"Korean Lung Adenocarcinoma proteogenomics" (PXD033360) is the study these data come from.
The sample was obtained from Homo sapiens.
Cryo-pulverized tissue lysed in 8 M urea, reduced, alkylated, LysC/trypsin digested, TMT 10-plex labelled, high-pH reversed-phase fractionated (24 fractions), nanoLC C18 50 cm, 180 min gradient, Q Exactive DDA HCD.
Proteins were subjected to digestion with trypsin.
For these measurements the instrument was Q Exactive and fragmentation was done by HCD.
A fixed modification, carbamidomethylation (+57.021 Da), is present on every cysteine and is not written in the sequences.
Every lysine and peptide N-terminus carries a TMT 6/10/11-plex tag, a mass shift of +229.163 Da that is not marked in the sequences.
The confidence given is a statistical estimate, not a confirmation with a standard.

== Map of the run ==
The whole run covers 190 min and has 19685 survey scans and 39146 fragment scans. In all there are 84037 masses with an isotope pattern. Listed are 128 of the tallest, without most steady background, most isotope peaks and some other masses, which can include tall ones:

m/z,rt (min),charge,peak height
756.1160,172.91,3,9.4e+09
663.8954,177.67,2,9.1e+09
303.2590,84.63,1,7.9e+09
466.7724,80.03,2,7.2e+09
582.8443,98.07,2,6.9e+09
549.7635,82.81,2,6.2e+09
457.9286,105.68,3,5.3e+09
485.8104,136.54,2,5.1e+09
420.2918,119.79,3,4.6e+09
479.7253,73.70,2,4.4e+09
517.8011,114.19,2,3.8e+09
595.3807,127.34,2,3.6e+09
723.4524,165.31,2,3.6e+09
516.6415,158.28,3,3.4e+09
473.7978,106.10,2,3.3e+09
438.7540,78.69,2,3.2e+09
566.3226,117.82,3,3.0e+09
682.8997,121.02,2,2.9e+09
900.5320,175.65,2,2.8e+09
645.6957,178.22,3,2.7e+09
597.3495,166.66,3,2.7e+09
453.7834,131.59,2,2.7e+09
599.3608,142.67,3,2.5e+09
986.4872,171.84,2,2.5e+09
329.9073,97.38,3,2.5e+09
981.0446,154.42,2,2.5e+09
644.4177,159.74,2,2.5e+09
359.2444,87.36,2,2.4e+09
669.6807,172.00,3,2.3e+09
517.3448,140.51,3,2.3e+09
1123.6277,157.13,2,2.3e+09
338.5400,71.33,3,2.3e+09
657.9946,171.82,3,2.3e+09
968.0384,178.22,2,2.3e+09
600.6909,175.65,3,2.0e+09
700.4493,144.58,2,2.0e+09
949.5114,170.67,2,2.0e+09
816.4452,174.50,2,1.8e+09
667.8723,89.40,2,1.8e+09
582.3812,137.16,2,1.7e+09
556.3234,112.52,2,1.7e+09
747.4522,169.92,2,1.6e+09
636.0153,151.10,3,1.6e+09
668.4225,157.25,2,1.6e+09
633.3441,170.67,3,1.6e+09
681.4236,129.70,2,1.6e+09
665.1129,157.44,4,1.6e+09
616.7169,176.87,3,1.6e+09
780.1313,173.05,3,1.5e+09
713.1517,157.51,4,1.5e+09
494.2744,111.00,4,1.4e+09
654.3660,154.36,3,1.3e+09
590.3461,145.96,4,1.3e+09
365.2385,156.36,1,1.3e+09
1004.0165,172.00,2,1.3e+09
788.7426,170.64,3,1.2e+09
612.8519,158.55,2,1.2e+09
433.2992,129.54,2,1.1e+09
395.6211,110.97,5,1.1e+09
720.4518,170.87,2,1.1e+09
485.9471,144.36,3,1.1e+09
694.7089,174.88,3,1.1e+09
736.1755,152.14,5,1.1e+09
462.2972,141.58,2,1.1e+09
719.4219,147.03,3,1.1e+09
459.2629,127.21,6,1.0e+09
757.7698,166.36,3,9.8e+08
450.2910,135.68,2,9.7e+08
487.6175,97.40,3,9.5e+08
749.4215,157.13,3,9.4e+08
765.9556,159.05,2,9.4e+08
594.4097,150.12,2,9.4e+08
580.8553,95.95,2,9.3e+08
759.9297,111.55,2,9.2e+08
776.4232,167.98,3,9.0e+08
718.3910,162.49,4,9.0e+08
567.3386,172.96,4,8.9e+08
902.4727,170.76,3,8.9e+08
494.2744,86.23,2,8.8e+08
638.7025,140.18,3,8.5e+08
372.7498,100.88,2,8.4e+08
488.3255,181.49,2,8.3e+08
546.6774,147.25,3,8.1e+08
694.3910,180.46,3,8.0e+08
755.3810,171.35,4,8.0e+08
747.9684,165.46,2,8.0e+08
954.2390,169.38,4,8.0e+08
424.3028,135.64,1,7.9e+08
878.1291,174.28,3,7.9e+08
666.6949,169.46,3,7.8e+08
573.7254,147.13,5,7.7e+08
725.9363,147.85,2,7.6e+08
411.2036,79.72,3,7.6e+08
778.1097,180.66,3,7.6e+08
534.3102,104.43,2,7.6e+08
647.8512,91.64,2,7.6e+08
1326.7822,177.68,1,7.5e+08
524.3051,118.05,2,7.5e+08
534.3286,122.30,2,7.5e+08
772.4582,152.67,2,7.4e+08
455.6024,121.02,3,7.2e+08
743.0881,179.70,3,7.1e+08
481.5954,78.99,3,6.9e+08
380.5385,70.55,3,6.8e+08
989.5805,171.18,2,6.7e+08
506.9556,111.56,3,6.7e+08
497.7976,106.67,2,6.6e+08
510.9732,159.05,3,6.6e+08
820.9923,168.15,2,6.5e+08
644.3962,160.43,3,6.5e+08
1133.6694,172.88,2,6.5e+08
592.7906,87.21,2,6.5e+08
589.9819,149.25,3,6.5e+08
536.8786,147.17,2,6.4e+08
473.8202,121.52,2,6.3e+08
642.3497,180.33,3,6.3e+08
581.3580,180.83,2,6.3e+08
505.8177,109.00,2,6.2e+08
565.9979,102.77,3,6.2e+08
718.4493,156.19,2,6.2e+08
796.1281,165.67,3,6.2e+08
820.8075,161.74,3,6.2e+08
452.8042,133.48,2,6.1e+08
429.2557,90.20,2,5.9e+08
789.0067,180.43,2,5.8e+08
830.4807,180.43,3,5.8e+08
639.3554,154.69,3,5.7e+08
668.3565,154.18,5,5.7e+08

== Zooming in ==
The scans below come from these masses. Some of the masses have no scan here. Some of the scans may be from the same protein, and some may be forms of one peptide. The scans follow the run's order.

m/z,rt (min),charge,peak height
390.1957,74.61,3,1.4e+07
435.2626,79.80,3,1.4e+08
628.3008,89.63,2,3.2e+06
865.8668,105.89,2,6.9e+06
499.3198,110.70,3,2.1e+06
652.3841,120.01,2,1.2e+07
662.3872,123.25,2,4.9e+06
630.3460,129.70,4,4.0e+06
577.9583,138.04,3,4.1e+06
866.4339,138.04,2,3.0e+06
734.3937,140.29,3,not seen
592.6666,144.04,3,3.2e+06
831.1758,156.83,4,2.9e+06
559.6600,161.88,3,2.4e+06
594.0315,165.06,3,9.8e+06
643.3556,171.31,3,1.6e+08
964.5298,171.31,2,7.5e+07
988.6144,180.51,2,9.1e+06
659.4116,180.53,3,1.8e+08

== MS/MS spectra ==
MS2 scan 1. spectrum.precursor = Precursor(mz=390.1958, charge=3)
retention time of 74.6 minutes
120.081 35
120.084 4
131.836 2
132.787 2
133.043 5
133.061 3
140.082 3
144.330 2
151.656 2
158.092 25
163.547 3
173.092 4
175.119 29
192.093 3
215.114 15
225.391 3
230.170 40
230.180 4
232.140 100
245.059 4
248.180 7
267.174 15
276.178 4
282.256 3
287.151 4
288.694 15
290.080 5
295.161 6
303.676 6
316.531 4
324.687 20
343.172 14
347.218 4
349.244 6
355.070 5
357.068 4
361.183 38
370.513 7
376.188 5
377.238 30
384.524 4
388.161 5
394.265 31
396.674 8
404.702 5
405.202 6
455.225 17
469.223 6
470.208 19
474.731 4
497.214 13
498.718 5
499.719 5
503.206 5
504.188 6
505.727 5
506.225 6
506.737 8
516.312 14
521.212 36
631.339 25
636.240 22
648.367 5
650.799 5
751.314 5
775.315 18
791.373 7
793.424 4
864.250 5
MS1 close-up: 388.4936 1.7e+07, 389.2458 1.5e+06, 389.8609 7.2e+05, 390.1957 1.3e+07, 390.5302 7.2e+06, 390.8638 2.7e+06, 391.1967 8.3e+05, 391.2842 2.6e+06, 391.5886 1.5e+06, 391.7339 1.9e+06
Call: FRDCEGR
Est. probability: 99%
Protein: Fascin (FSCN1, Q16658)
Annotation: imm. F = 120.081; imm. C(cam) = 133.043; y1-NH3 = 158.092; y1 = 175.119; y2-NH3 = 215.114; whole tag = 230.170; y2 = 232.140; b2 2+ = 267.174; int CE = 290.080; b3 2+ = 324.687; y3-H2O = 343.172; a1 = 349.244; y3 = 361.183; b1 = 377.238; p-NH3 3+ = 384.524; y6-NH3 2+ = 388.161; y6 2+ = 396.674; b4 2+ = 404.702; b5 2+ = 469.223; y4-H2O = 503.206; y4-NH3 = 504.188; b2-NH3 = 516.312; y4 = 521.212; b3-NH3 = 631.339; y5 = 636.240; b3 = 648.367; y6-NH3 = 775.315; b4-NH3 = 791.373

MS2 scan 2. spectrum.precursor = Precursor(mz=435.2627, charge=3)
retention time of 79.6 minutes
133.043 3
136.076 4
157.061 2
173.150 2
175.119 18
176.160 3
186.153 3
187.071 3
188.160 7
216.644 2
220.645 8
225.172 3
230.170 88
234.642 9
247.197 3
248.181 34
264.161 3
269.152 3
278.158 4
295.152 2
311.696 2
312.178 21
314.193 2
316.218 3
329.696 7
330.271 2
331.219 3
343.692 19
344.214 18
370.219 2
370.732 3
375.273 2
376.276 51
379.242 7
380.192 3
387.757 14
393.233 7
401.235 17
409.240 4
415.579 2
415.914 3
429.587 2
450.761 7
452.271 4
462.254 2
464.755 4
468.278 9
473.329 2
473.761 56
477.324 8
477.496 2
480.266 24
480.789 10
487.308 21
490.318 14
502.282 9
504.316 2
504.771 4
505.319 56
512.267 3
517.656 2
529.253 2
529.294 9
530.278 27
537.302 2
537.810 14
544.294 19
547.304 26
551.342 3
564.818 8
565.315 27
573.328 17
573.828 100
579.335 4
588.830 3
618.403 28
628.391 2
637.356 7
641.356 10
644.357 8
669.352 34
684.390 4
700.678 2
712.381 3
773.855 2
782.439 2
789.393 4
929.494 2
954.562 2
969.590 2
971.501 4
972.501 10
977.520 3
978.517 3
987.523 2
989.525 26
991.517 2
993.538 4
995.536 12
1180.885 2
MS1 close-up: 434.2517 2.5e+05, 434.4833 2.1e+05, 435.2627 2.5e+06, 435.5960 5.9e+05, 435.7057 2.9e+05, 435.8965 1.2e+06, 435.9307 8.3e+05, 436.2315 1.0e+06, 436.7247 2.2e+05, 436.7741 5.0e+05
Call: NGERIEK
Est. probability: 99%
Protein: Beta-2-microglobulin (B2M, P61769)
Annotation: whole tag = 230.170; a1 = 316.218; b4 2+ = 343.692; b1 = 344.214; y1 = 376.276; y4-NH3 2+ = 379.242; y4 2+ = 387.757; b2 = 401.235; p-NH3 3+ = 429.587; b6 2+ = 464.755; y6 2+ = 480.789; y2-H2O = 487.308; a3 = 502.282; y2 = 505.319; b3-H2O = 512.267; b3 = 530.278; y3 = 618.403; b4-NH3 = 669.352; b5-NH3 = 782.439

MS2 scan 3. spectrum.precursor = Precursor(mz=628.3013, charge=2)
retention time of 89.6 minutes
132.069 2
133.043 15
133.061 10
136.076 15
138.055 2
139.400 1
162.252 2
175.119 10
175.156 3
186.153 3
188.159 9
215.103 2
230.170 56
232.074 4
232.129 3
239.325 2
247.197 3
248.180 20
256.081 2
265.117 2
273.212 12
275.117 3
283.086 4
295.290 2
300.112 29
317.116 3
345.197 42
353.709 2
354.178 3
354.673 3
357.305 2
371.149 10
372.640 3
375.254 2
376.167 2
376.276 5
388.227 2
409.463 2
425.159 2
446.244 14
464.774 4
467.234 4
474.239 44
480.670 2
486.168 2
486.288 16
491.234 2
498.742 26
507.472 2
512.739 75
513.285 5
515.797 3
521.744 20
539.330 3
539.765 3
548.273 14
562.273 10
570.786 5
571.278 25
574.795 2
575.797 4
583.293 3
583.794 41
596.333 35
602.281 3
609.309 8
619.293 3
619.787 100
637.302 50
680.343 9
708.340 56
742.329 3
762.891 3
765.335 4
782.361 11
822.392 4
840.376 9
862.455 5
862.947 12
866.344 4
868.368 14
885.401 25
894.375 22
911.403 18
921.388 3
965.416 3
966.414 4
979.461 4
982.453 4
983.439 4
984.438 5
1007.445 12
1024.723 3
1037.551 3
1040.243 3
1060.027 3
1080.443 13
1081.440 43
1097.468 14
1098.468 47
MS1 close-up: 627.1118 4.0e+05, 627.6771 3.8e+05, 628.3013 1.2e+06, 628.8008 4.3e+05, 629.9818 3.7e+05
Call: DEYACRVN
Est. probability: 99%
Protein: Beta-2-microglobulin (B2M, P61769)
Annotation: imm. C(cam) = 133.043; y1 = 133.061; imm. Y = 136.076; y2-NH3 = 215.103; whole tag = 230.170; int AC = 232.074; y2 = 232.129; b1 = 345.197; y3 = 388.227; a2 = 446.244; b2 = 474.239; b6 2+ = 512.739; b7 2+ = 562.273; a3 = 609.309; y5 = 619.293; p-NH3 2+ = 619.787; b3 = 637.302; a4 = 680.343; b4 = 708.340; y6-NH3 = 765.335; y6 = 782.361; a5 = 840.376; b5 = 868.368; y7-NH3 = 894.375; y7 = 911.403; b6-NH3 = 1007.445

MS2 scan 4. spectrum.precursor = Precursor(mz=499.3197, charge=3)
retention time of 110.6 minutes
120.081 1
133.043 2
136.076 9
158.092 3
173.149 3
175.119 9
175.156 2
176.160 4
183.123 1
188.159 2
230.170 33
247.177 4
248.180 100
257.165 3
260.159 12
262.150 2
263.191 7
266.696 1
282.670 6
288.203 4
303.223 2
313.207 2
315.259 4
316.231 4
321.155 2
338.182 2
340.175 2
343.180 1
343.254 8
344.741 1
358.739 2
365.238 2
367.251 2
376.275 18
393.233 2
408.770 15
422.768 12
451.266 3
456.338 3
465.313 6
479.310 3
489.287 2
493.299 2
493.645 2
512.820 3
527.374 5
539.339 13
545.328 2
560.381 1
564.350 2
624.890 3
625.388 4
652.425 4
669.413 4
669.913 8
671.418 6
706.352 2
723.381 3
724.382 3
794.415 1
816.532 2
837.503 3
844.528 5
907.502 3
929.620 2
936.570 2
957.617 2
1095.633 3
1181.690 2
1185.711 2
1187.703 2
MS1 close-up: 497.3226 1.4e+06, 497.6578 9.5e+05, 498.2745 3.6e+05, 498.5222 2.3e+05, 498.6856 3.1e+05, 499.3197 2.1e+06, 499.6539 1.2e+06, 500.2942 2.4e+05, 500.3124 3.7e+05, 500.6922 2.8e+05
Call: not identified

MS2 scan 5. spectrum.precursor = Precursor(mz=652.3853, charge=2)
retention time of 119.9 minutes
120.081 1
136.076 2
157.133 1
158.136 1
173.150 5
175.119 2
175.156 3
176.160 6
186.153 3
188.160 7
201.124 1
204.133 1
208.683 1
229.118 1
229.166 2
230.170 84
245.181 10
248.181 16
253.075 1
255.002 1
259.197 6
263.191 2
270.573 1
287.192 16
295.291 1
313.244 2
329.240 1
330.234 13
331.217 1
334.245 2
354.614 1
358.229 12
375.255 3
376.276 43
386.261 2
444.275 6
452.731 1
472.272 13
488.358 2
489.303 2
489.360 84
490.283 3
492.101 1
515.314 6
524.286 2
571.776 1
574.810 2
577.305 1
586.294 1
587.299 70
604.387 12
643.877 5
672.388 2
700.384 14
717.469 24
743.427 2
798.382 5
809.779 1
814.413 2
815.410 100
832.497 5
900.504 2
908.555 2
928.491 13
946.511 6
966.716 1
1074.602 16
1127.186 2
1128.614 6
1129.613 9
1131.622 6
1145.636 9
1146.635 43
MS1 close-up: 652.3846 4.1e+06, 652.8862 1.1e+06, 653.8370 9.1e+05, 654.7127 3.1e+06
Call: GANDLDIK
Est. probability: 99%
Protein: Collagen alpha-2(V) chain (COL5A2, P05997)
Annotation: int DL-CO = 201.124; int DL = 229.118; whole tag = 230.170; a1 = 259.197; b1 = 287.192; a2 = 330.234; b2 = 358.229; y1 = 376.276; a3 = 444.275; b3 = 472.272; y2 = 489.360; b4 = 587.299; y3 = 604.387; p-NH3 2+ = 643.877; a5 = 672.388; b5 = 700.384; y4 = 717.469; b6-NH3 = 798.382; b6 = 815.410; y5 = 832.497; a7 = 900.504; b7 = 928.491

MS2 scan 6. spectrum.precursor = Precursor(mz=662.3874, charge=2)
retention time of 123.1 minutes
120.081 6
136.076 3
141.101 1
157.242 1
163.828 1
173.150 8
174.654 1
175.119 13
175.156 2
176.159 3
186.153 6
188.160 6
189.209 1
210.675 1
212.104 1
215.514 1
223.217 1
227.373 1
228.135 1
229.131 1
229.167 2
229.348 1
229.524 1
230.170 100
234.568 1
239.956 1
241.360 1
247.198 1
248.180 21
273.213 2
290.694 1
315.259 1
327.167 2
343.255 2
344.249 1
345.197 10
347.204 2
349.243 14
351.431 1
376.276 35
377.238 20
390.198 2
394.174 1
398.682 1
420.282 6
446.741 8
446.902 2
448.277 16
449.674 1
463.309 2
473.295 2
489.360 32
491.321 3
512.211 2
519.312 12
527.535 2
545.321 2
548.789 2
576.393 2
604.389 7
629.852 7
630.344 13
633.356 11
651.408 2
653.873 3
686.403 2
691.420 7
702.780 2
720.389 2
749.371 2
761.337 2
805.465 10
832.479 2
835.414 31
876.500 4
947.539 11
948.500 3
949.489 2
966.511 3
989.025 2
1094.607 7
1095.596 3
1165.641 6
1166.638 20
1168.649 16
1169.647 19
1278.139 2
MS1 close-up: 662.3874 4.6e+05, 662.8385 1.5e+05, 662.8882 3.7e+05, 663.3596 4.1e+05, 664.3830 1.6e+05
Call: FAANSDLK
Est. probability: 99%
Protein: ADP-dependent glucokinase (ADPGK, Q9BRR6)
Annotation: imm. F = 120.081; whole tag = 230.170; a1 = 349.243; y1 = 376.276; b1 = 377.238; a2 = 420.282; b2 = 448.277; y2 = 489.360; a3 = 491.321; b3 = 519.312; y3 = 604.389; b4 = 633.356; p-NH3 2+ = 653.873; y4 = 691.420; b5 = 720.389; y5 = 805.465; b6 = 835.414; y6 = 876.500; y7 = 947.539; b7 = 948.500

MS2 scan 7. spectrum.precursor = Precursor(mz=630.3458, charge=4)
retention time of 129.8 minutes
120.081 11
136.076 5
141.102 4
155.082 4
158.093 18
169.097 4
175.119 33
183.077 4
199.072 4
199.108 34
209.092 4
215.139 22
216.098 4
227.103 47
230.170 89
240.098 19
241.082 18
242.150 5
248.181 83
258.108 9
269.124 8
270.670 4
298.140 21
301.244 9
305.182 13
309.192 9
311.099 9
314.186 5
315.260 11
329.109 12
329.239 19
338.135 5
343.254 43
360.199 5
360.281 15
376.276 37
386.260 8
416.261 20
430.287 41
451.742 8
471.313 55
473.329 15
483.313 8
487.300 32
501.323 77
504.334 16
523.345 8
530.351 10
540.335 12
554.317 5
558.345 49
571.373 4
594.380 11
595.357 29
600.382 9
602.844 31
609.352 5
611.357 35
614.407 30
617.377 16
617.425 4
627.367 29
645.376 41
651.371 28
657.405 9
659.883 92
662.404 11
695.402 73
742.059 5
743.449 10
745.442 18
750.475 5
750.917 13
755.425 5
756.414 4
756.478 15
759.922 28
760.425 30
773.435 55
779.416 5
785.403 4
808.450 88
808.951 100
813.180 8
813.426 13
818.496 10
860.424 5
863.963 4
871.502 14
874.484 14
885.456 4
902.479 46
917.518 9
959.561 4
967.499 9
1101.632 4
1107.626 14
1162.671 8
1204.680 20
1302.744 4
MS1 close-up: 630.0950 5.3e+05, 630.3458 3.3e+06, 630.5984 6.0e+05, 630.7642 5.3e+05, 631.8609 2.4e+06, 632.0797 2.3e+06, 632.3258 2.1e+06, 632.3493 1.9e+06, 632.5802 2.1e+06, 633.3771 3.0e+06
Call: LQSSQEPEAPPPRDVALLQGR with an M+1 precursor
Est. probability: 99%
Protein: Melanoma-associated antigen D2 (MAGED2, Q9UNF1)
Annotation: int AP-CO = 141.102; y1-NH3 = 158.093; int AP = 169.097; y1 = 175.119; int EP-CO = 199.108; int EP-H2O = 209.092; int QS = 216.098; int EP = 227.103; whole tag = 230.170; int QE-H2O = 240.098; int LQ = 242.150; int QE = 258.108; int PEA = 298.140; a1 = 315.260; b1 = 343.254; y3 = 360.199; b2 = 471.313; a3 = 530.351; b3-H2O = 540.335; y10-NH3 2+ = 554.317; b3 = 558.345; y11-NH3 2+ = 602.844; y11 2+ = 611.357; a4 = 617.377; b4-H2O = 627.367; b4 = 645.376; y12-NH3 2+ = 651.371; y6 = 657.405; y12 2+ = 659.883; y13 2+ = 695.402; a5 = 745.442; y14-H2O 2+ = 750.917; b5-H2O = 755.425; b5-NH3 = 756.414; y7 = 756.478; y14 2+ = 759.922; y14 2+ M+1 = 760.425; b5 = 773.435; y15 2+ = 808.450; y15 2+ M+1 = 808.951; y16-H2O 2+ = 863.963; y8 = 871.502; a6 = 874.484; b6-NH3 = 885.456; b6 = 902.479; y10-NH3 = 1107.626; y11-NH3 = 1204.680

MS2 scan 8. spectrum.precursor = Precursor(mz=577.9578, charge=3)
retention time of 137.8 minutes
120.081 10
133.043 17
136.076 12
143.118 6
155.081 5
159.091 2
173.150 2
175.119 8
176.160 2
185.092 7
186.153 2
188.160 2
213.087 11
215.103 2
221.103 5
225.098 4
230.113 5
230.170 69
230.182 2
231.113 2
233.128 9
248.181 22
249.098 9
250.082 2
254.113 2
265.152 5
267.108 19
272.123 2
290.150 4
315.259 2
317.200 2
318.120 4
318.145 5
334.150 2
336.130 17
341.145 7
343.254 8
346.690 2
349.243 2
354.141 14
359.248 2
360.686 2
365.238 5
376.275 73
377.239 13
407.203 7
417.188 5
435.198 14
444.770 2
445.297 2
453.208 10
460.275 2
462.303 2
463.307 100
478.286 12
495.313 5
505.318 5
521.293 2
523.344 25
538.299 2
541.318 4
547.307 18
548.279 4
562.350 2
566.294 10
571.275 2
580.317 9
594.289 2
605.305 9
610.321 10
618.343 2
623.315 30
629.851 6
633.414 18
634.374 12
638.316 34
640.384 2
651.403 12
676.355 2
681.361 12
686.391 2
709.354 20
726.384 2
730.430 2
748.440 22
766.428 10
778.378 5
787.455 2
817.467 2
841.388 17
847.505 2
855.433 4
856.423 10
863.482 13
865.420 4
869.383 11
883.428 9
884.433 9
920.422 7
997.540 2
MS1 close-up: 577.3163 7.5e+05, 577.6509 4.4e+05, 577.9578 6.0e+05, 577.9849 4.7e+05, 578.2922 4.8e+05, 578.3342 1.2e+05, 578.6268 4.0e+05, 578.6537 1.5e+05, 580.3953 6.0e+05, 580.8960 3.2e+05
Call: FTCACPDQFK
Est. probability: 99%
Protein: Factor VII-activating protease (HABP2, Q14520)
Annotation: imm. F = 120.081; imm. C(cam) = 133.043; whole tag = 230.170; int PDQ = 341.145; a1 = 349.243; y1-NH3 = 359.248; y1 = 376.275; b1 = 377.239; b2-H2O = 460.275; b2 = 478.286; y2 = 523.344; a3 = 610.321; y3-NH3 = 634.374; b3 = 638.316; y3 = 651.403; a4 = 681.361; b4 = 709.354; y4 = 766.428; a5 = 841.388; y5 = 863.482; b5 = 869.383

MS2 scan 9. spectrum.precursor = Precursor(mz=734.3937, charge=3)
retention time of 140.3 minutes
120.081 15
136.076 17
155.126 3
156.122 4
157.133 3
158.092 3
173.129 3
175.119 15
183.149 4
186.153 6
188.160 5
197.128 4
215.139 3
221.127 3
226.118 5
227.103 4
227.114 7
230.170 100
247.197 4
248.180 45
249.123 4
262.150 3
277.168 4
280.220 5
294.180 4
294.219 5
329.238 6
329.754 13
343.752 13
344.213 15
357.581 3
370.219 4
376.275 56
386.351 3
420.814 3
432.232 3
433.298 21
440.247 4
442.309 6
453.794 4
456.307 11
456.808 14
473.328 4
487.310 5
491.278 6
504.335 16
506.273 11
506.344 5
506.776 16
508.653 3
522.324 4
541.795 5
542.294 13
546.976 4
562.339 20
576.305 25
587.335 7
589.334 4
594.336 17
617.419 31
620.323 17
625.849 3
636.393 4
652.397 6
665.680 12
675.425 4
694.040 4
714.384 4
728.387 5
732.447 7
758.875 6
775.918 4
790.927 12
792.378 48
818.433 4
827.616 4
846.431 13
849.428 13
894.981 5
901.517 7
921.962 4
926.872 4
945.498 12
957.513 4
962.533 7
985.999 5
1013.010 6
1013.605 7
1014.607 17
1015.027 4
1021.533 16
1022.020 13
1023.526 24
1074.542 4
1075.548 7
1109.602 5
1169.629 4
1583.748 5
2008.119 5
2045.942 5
Call: NFESRVEFTEDLQK with an M+1 precursor
Est. probability: 99%
Protein: Unconventional prefoldin RPB5 interactor 1 (URI1, O94763)
Annotation: imm. F = 120.081; whole tag = 230.170; b1 = 344.213; y1 = 376.275; b5 2+ = 432.232; y2-NH3 = 487.310; b2 = 491.278; y2 = 504.335; y3 = 617.419; b3 = 620.323; p-NH3 3+ = 728.387; y4 = 732.447; y11 2+ = 790.927; b11 2+ = 792.378; b5-NH3 = 846.431; b6-NH3 = 945.498; b6 = 962.533; b7-NH3 = 1074.542; b7-NH3 M+1 = 1075.548; y7 = 1109.602; b11 = 1583.748

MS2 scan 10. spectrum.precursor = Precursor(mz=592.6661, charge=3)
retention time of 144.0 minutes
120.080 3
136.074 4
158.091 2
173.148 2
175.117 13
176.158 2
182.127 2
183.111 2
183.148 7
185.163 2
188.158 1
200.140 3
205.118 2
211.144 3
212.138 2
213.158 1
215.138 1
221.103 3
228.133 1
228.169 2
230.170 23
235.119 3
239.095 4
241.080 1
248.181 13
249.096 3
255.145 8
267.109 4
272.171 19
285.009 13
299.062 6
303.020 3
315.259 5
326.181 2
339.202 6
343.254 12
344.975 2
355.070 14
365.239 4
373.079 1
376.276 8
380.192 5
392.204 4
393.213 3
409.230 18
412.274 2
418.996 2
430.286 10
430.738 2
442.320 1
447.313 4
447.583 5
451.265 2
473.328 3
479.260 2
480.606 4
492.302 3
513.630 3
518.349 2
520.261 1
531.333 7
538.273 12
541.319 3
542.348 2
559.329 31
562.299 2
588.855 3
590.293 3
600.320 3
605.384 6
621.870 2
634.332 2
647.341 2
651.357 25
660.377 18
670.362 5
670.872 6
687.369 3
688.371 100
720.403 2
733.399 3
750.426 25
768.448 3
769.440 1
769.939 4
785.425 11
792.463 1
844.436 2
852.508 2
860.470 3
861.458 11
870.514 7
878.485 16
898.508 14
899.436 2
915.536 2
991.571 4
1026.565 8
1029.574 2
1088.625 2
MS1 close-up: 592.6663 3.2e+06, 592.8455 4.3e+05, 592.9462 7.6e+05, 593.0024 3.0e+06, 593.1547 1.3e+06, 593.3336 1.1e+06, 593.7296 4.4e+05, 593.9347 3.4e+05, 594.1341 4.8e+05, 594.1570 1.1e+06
Call: LSEEPLQVLEHPR
Est. probability: 99%
Protein: Endoplasmic reticulum aminopeptidase 1 (ERAP1, Q9NZ08)
Annotation: y1-NH3 = 158.091; y1 = 175.117; int PL-CO = 183.148; int VL-CO = 185.163; int QV-CO = 200.140; y3 2+ = 205.118; int PL = 211.144; int VL = 213.158; int QV = 228.133; whole tag = 230.170; int HP = 235.119; int EH-H2O = 249.096; y2-NH3 = 255.145; int EH = 267.109; y2 = 272.171; a1 = 315.259; y5 2+ = 326.181; int PLQ = 339.202; b1 = 343.254; int LEH = 380.192; y3-NH3 = 392.204; y3 = 409.230; b2-H2O = 412.274; b2 = 430.286; y7-H2O 2+ = 430.738; int VLEH = 479.260; y4-H2O = 520.261; a3 = 531.333; y4 = 538.273; b3-H2O = 541.319; b3 = 559.329; y5-NH3 = 634.332; y5 = 651.357; a4 = 660.377; b4-H2O = 670.362; b4 = 688.371; y6-NH3 = 733.399; y6 = 750.426; b5 = 785.425; y7-H2O = 860.470; y7-NH3 = 861.458; a6 = 870.514; y7 = 878.485; b6 = 898.508; y8 = 991.571; b7 = 1026.565; y9 = 1088.625

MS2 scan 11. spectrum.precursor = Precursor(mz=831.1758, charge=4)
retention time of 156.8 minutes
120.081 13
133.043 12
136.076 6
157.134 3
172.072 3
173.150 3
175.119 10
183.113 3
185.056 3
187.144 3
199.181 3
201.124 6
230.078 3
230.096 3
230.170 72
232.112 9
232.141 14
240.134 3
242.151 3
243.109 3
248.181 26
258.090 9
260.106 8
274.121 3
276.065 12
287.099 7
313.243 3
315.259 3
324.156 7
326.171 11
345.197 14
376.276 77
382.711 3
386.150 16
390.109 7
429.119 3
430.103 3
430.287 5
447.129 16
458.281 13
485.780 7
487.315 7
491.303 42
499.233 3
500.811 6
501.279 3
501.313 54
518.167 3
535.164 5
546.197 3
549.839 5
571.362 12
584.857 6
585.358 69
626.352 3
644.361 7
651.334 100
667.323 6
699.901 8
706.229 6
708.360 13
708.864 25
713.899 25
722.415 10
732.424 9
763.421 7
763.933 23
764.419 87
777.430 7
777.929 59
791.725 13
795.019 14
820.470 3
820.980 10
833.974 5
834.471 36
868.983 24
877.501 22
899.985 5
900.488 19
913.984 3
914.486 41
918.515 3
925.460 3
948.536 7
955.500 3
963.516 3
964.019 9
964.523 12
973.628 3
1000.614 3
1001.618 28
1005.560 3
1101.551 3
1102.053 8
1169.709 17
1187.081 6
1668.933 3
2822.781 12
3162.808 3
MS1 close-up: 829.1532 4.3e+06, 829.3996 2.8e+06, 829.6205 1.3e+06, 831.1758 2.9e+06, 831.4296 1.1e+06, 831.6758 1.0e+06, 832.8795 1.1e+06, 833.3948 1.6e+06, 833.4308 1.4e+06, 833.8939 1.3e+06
Call: DIWKPAPCQICVCDNGAILCDK with an M+1 precursor
Est. probability: 95%
Alternative assignments: DIWKPAPCQICVCDN[Deamidated]GAILCDK (confidence 5%)
The 1 Da shift has two readings: isotope or deamidation.
Protein: Collagen alpha-2(V) chain (COL5A2, P05997)
Annotation under the best match: imm. C(cam) = 133.043; int NG = 172.072; int DN = 230.078; int PC-CO = 230.096; whole tag = 230.170; int CV-CO = 232.112; int QI = 242.151; int NGA = 243.109; int PC = 258.090; int CV = 260.106; int IC = 274.121; int CD = 276.065; int DNG = 287.099; y3 2+ = 326.171; b1 = 345.197; y1 = 376.276; y4 2+ = 382.711; int PCQ = 386.150; int CDN = 390.109; a2 = 430.287; int CDNG = 447.129; b2 = 458.281; y2 = 491.303; int PCQI = 499.233; b4 2+ = 501.313; int CVCD = 535.164; b5 2+ = 549.839; b6 2+ = 585.358; b3-H2O = 626.352; b3 = 644.361; y3 = 651.334; int PAPCQI = 667.323; b8 2+ = 713.899; y4 = 764.419; b9 2+ = 777.929; b10 2+ = 834.471; y5 = 877.501; b11 2+ = 914.486; y6 = 948.536; b12-NH3 2+ = 955.500; b12 2+ = 964.019; b12 2+ M+1 = 964.523; a4 = 973.628; b4 = 1001.618; y7 = 1005.560; b14 2+ = 1101.551; b14 2+ M+1 = 1102.053; b6 = 1169.709; b16 2+ = 1187.081

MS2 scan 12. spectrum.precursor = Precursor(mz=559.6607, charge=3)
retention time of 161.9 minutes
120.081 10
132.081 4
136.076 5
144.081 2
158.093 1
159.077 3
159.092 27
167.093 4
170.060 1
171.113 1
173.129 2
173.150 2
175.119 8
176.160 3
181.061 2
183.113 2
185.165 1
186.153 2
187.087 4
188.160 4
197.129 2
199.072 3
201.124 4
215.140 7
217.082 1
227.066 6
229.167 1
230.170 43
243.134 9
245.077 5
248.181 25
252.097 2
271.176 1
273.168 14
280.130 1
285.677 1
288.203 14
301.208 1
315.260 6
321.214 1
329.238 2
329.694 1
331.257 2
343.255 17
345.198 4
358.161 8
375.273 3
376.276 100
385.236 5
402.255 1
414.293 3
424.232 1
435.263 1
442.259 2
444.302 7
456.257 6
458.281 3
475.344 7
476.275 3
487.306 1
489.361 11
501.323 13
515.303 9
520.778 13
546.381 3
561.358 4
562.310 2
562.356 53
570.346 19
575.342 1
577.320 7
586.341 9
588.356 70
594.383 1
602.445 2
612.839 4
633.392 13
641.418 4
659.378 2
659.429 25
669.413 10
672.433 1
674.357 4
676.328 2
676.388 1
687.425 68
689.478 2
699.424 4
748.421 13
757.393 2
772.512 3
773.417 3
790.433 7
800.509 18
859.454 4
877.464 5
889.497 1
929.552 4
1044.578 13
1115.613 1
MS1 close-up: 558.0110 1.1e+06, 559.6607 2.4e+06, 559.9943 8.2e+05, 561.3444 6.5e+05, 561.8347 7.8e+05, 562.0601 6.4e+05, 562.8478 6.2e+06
Call: LTGSVLEDAWK
Est. probability: 99%
Protein: Polyadenylate-binding protein-interacting protein 1 (PAIP1, Q9H074)
Annotation: int TG = 159.077; imm. W = 159.092; int LE-CO = 215.140; int ED-CO = 217.082; int ED-H2O = 227.066; whole tag = 230.170; int LE = 243.134; int ED = 245.077; y2-NH3 2+ = 273.168; a1 = 315.260; b1 = 343.255; int LED = 358.161; y1 = 376.276; b2 = 444.302; b3 = 501.323; y2 = 562.356; b4-H2O = 570.346; b4 = 588.356; y3 = 633.392; a5 = 659.429; b5-H2O = 669.413; b5 = 687.425; y4 = 748.421; a6 = 772.512; b6 = 800.509; y5-H2O = 859.454; y5 = 877.464; b7 = 929.552; b8 = 1044.578; b9 = 1115.613

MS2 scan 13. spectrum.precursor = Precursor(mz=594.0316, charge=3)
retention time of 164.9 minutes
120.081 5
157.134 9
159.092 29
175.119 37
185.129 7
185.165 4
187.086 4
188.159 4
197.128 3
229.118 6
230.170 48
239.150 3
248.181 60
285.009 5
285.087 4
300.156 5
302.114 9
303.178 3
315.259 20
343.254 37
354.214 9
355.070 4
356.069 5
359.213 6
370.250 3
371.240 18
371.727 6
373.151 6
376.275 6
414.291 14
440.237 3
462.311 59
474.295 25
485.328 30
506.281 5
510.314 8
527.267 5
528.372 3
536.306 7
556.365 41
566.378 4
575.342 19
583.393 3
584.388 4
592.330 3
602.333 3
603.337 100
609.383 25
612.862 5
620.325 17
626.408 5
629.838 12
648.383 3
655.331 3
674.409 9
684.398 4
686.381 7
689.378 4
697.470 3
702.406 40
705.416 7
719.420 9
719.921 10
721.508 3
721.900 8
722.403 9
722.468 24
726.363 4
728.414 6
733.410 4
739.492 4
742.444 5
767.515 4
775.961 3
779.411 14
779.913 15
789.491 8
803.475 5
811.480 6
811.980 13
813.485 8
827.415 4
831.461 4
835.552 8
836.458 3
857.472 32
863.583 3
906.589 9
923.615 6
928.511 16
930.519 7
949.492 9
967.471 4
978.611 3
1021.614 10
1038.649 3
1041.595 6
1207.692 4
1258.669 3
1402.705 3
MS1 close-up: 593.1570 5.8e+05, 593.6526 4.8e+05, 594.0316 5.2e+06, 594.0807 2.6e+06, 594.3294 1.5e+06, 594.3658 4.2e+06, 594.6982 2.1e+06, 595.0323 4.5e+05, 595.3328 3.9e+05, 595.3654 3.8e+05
Call: LAAAWDALIVRPVR
Est. probability: 99%
Protein: ADP-dependent glucokinase (ADPGK, Q9BRR6)
Annotation: int AL-CO = 157.134; imm. W = 159.092; y1 = 175.119; int AL = 185.129; int PV = 197.128; whole tag = 230.170; int DAL = 300.156; int WD = 302.114; a1 = 315.259; b1 = 343.254; y3-NH3 = 354.214; y6 2+ = 370.250; y3 = 371.240; int AWD = 373.151; b2 = 414.291; y8 2+ = 462.311; b3 = 485.328; y4-NH3 = 510.314; a4 = 528.372; b4 = 556.365; y5-NH3 = 609.383; y10 2+ = 612.862; y5 = 626.408; y11 2+ = 648.383; y13 2+ = 719.420; y13 2+ M+1 = 719.921; y6-NH3 = 722.468; y6 = 739.492; b5 = 742.444; y7-NH3 = 835.552; b6 = 857.472; y8-NH3 = 906.589; y8 = 923.615; b7 = 928.511; y9-NH3 = 1021.614; y9 = 1038.649; b8 = 1041.595; y10-NH3 = 1207.692

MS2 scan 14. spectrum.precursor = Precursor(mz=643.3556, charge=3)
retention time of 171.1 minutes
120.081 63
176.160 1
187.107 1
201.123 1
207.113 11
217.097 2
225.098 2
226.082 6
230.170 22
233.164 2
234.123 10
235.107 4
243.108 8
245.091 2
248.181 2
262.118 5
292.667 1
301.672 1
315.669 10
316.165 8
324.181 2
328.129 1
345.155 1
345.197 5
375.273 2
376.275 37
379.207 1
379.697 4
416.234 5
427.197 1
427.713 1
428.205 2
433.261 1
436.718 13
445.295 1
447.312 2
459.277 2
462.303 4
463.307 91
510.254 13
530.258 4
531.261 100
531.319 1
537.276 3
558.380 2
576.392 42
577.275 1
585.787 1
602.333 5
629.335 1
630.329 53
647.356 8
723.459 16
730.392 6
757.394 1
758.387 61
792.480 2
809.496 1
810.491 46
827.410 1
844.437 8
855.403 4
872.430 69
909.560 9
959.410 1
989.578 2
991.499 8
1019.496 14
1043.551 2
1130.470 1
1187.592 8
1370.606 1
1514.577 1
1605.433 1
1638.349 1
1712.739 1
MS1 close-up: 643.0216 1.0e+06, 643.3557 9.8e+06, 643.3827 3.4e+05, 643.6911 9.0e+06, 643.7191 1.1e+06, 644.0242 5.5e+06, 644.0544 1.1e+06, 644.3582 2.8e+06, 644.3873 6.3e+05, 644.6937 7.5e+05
Call: DADVQNFVSFISK
Est. probability: 99%
Protein: Enoyl-CoA delta isomerase 1, mitochondrial (ECI1, P42126)
Annotation: imm. F = 120.081; int VS = 187.107; int IS = 201.123; int SF-CO = 207.113; int SF-H2O = 217.097; whole tag = 230.170; int NF-CO = 234.123; int SF = 235.107; int QN = 243.108; int NF = 262.118; b1 = 345.197; y1 = 376.275; b2 = 416.234; y2-H2O = 445.295; y2 = 463.307; b3 = 531.261; y3-H2O = 558.380; y3 = 576.392; a4 = 602.333; b4 = 630.329; y4 = 723.459; a5 = 730.392; b5 = 758.387; y5-H2O = 792.480; y5 = 810.491; a6 = 844.437; b6-NH3 = 855.403; b6 = 872.430; y6 = 909.560; a7 = 991.499; b7 = 1019.496; b9-H2O = 1187.592

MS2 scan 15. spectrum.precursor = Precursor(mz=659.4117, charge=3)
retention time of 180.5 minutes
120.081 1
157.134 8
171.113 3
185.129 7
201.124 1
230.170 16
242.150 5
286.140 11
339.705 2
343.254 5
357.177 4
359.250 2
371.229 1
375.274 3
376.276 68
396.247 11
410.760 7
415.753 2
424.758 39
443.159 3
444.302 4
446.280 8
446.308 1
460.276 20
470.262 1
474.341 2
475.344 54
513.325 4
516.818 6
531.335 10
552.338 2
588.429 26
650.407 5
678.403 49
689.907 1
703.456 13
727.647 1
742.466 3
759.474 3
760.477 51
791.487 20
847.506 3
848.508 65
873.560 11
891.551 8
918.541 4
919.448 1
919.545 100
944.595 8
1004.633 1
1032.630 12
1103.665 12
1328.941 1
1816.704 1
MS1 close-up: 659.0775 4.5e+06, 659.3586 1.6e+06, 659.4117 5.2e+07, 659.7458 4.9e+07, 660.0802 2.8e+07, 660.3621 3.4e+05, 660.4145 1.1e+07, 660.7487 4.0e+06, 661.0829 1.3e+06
Call: LTSFIGAIAIGDLVK
Est. probability: 99%
Protein: T-complex protein 1 subunit beta (CCT2, P78371)
Annotation: imm. F = 120.081; int AI-CO = 157.134; int IG = 171.113; int AI = 185.129; whole tag = 230.170; int IGA = 242.150; int IGD = 286.140; b1 = 343.254; int AIGD = 357.177; y1-NH3 = 359.250; y1 = 376.276; b2 = 444.302; y2 = 475.344; b3-H2O = 513.325; b3 = 531.335; y3 = 588.429; a4 = 650.407; b4 = 678.403; y4 = 703.456; y5-H2O = 742.466; y5 = 760.477; b5 = 791.487; b6 = 848.508; y6 = 873.560; a7 = 891.551; b7 = 919.545; y7 = 944.595; a8 = 1004.633; b8 = 1032.630; b9 = 1103.665

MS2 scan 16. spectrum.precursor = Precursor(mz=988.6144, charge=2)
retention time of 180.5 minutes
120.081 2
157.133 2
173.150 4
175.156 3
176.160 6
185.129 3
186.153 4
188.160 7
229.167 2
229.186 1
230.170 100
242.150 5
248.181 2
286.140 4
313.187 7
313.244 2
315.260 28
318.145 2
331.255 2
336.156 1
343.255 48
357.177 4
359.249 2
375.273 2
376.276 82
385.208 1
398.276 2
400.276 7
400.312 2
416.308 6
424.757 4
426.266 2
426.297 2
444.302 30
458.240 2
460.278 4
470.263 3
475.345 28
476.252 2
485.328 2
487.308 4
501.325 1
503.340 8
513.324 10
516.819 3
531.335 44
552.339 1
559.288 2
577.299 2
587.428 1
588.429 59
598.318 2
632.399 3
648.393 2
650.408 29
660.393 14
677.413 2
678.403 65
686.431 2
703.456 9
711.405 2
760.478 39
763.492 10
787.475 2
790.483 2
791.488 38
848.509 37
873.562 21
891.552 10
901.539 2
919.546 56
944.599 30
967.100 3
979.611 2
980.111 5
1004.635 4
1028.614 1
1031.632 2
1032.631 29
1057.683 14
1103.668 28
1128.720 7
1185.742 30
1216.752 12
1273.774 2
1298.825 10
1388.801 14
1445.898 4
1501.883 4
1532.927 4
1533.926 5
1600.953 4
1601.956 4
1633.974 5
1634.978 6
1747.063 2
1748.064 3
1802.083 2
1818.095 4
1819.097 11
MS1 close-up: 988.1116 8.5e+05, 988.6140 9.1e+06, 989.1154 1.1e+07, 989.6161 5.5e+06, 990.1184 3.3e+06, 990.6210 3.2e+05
Same neutral mass as scan 15, in a different charge state and at about the same time. The peaks in common include scan 15's b9, y1, y2, y3, y4, y5, y6 and y7.
Call: LTSFIGAIAIGDLVK
Est. probability: 99%
Protein: T-complex protein 1 subunit beta (CCT2, P78371)
Annotation: imm. F = 120.081; int AI-CO = 157.133; int AI = 185.129; whole tag = 230.170; int IGA = 242.150; int IGD = 286.140; int GAIA = 313.187; a1 = 315.260; int TSF-H2O = 318.145; int TSF = 336.156; b1 = 343.255; int AIGD = 357.177; y1-NH3 = 359.249; y1 = 376.276; int GDLV = 385.208; a2 = 416.308; b2 = 444.302; y2 = 475.345; a3 = 503.340; b3-H2O = 513.324; b3 = 531.335; y3 = 588.429; a4 = 650.408; b4-H2O = 660.393; b4 = 678.403; y4-NH3 = 686.431; y4 = 703.456; y5 = 760.478; a5 = 763.492; b5 = 791.488; b6 = 848.509; y6 = 873.562; a7 = 891.552; b7-H2O = 901.539; b7 = 919.546; y7 = 944.599; p-H2O 2+ = 979.611; p-H2O 2+ M+1 = 980.111; a8 = 1004.635; b8 = 1032.631; y8 = 1057.683; b9 = 1103.668; y9 = 1128.720; y10 = 1185.742; b10 = 1216.752; b11 = 1273.774; y11 = 1298.825; b12 = 1388.801; y12 = 1445.898; b13 = 1501.883; y13 = 1532.927; y13 M+1 = 1533.926; b14 = 1600.953; b14 M+1 = 1601.956; y14 = 1633.974; y14 M+1 = 1634.978

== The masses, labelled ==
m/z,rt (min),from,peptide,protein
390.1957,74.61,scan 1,FRDCEGR,FSCN1
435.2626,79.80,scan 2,NGERIEK,B2M
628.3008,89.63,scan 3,DEYACRVN,B2M
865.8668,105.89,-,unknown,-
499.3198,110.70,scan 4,unknown,-
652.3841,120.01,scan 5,GANDLDIK,COL5A2
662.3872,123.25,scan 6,FAANSDLK,ADPGK
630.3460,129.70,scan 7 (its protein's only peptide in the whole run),LQSSQEPEAPPPRDVALLQGR with an M+1 precursor,MAGED2 (rests on one peptide)
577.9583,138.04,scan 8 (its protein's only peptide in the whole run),FTCACPDQFK,HABP2 (rests on one peptide)
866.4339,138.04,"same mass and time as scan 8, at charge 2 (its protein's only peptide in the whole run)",FTCACPDQFK,HABP2 (rests on one peptide)
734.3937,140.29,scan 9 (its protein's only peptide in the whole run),NFESRVEFTEDLQK with an M+1 precursor,URI1 (rests on one peptide)
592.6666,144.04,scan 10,LSEEPLQVLEHPR,ERAP1
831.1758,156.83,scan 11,DIWKPAPCQICVCDNGAILCDK with an M+1 precursor,COL5A2
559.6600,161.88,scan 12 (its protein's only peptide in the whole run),LTGSVLEDAWK,PAIP1 (rests on one peptide)
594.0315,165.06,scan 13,LAAAWDALIVRPVR,ADPGK
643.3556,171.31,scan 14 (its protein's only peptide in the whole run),DADVQNFVSFISK,ECI1 (rests on one peptide)
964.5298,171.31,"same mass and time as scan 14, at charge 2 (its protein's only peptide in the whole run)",DADVQNFVSFISK,ECI1 (rests on one peptide)
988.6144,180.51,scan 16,LTSFIGAIAIGDLVK,CCT2
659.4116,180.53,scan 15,LTSFIGAIAIGDLVK,CCT2

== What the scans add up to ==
- Scans 2 and 3: 2 peptides of Beta-2-microglobulin (B2M, P61769). These scans cover residues 62-68 and 96-103 of its 119 residues.
- Scans 5 and 11: 2 peptides of Collagen alpha-2(V) chain (COL5A2, P05997). These scans cover residues 52-73 and 1427-1434 of its 1499 residues.
- Scans 6 and 13: 2 peptides of ADP-dependent glucokinase (ADPGK, Q9BRR6). These scans cover residues 57-70 and 167-174 of its 497 residues.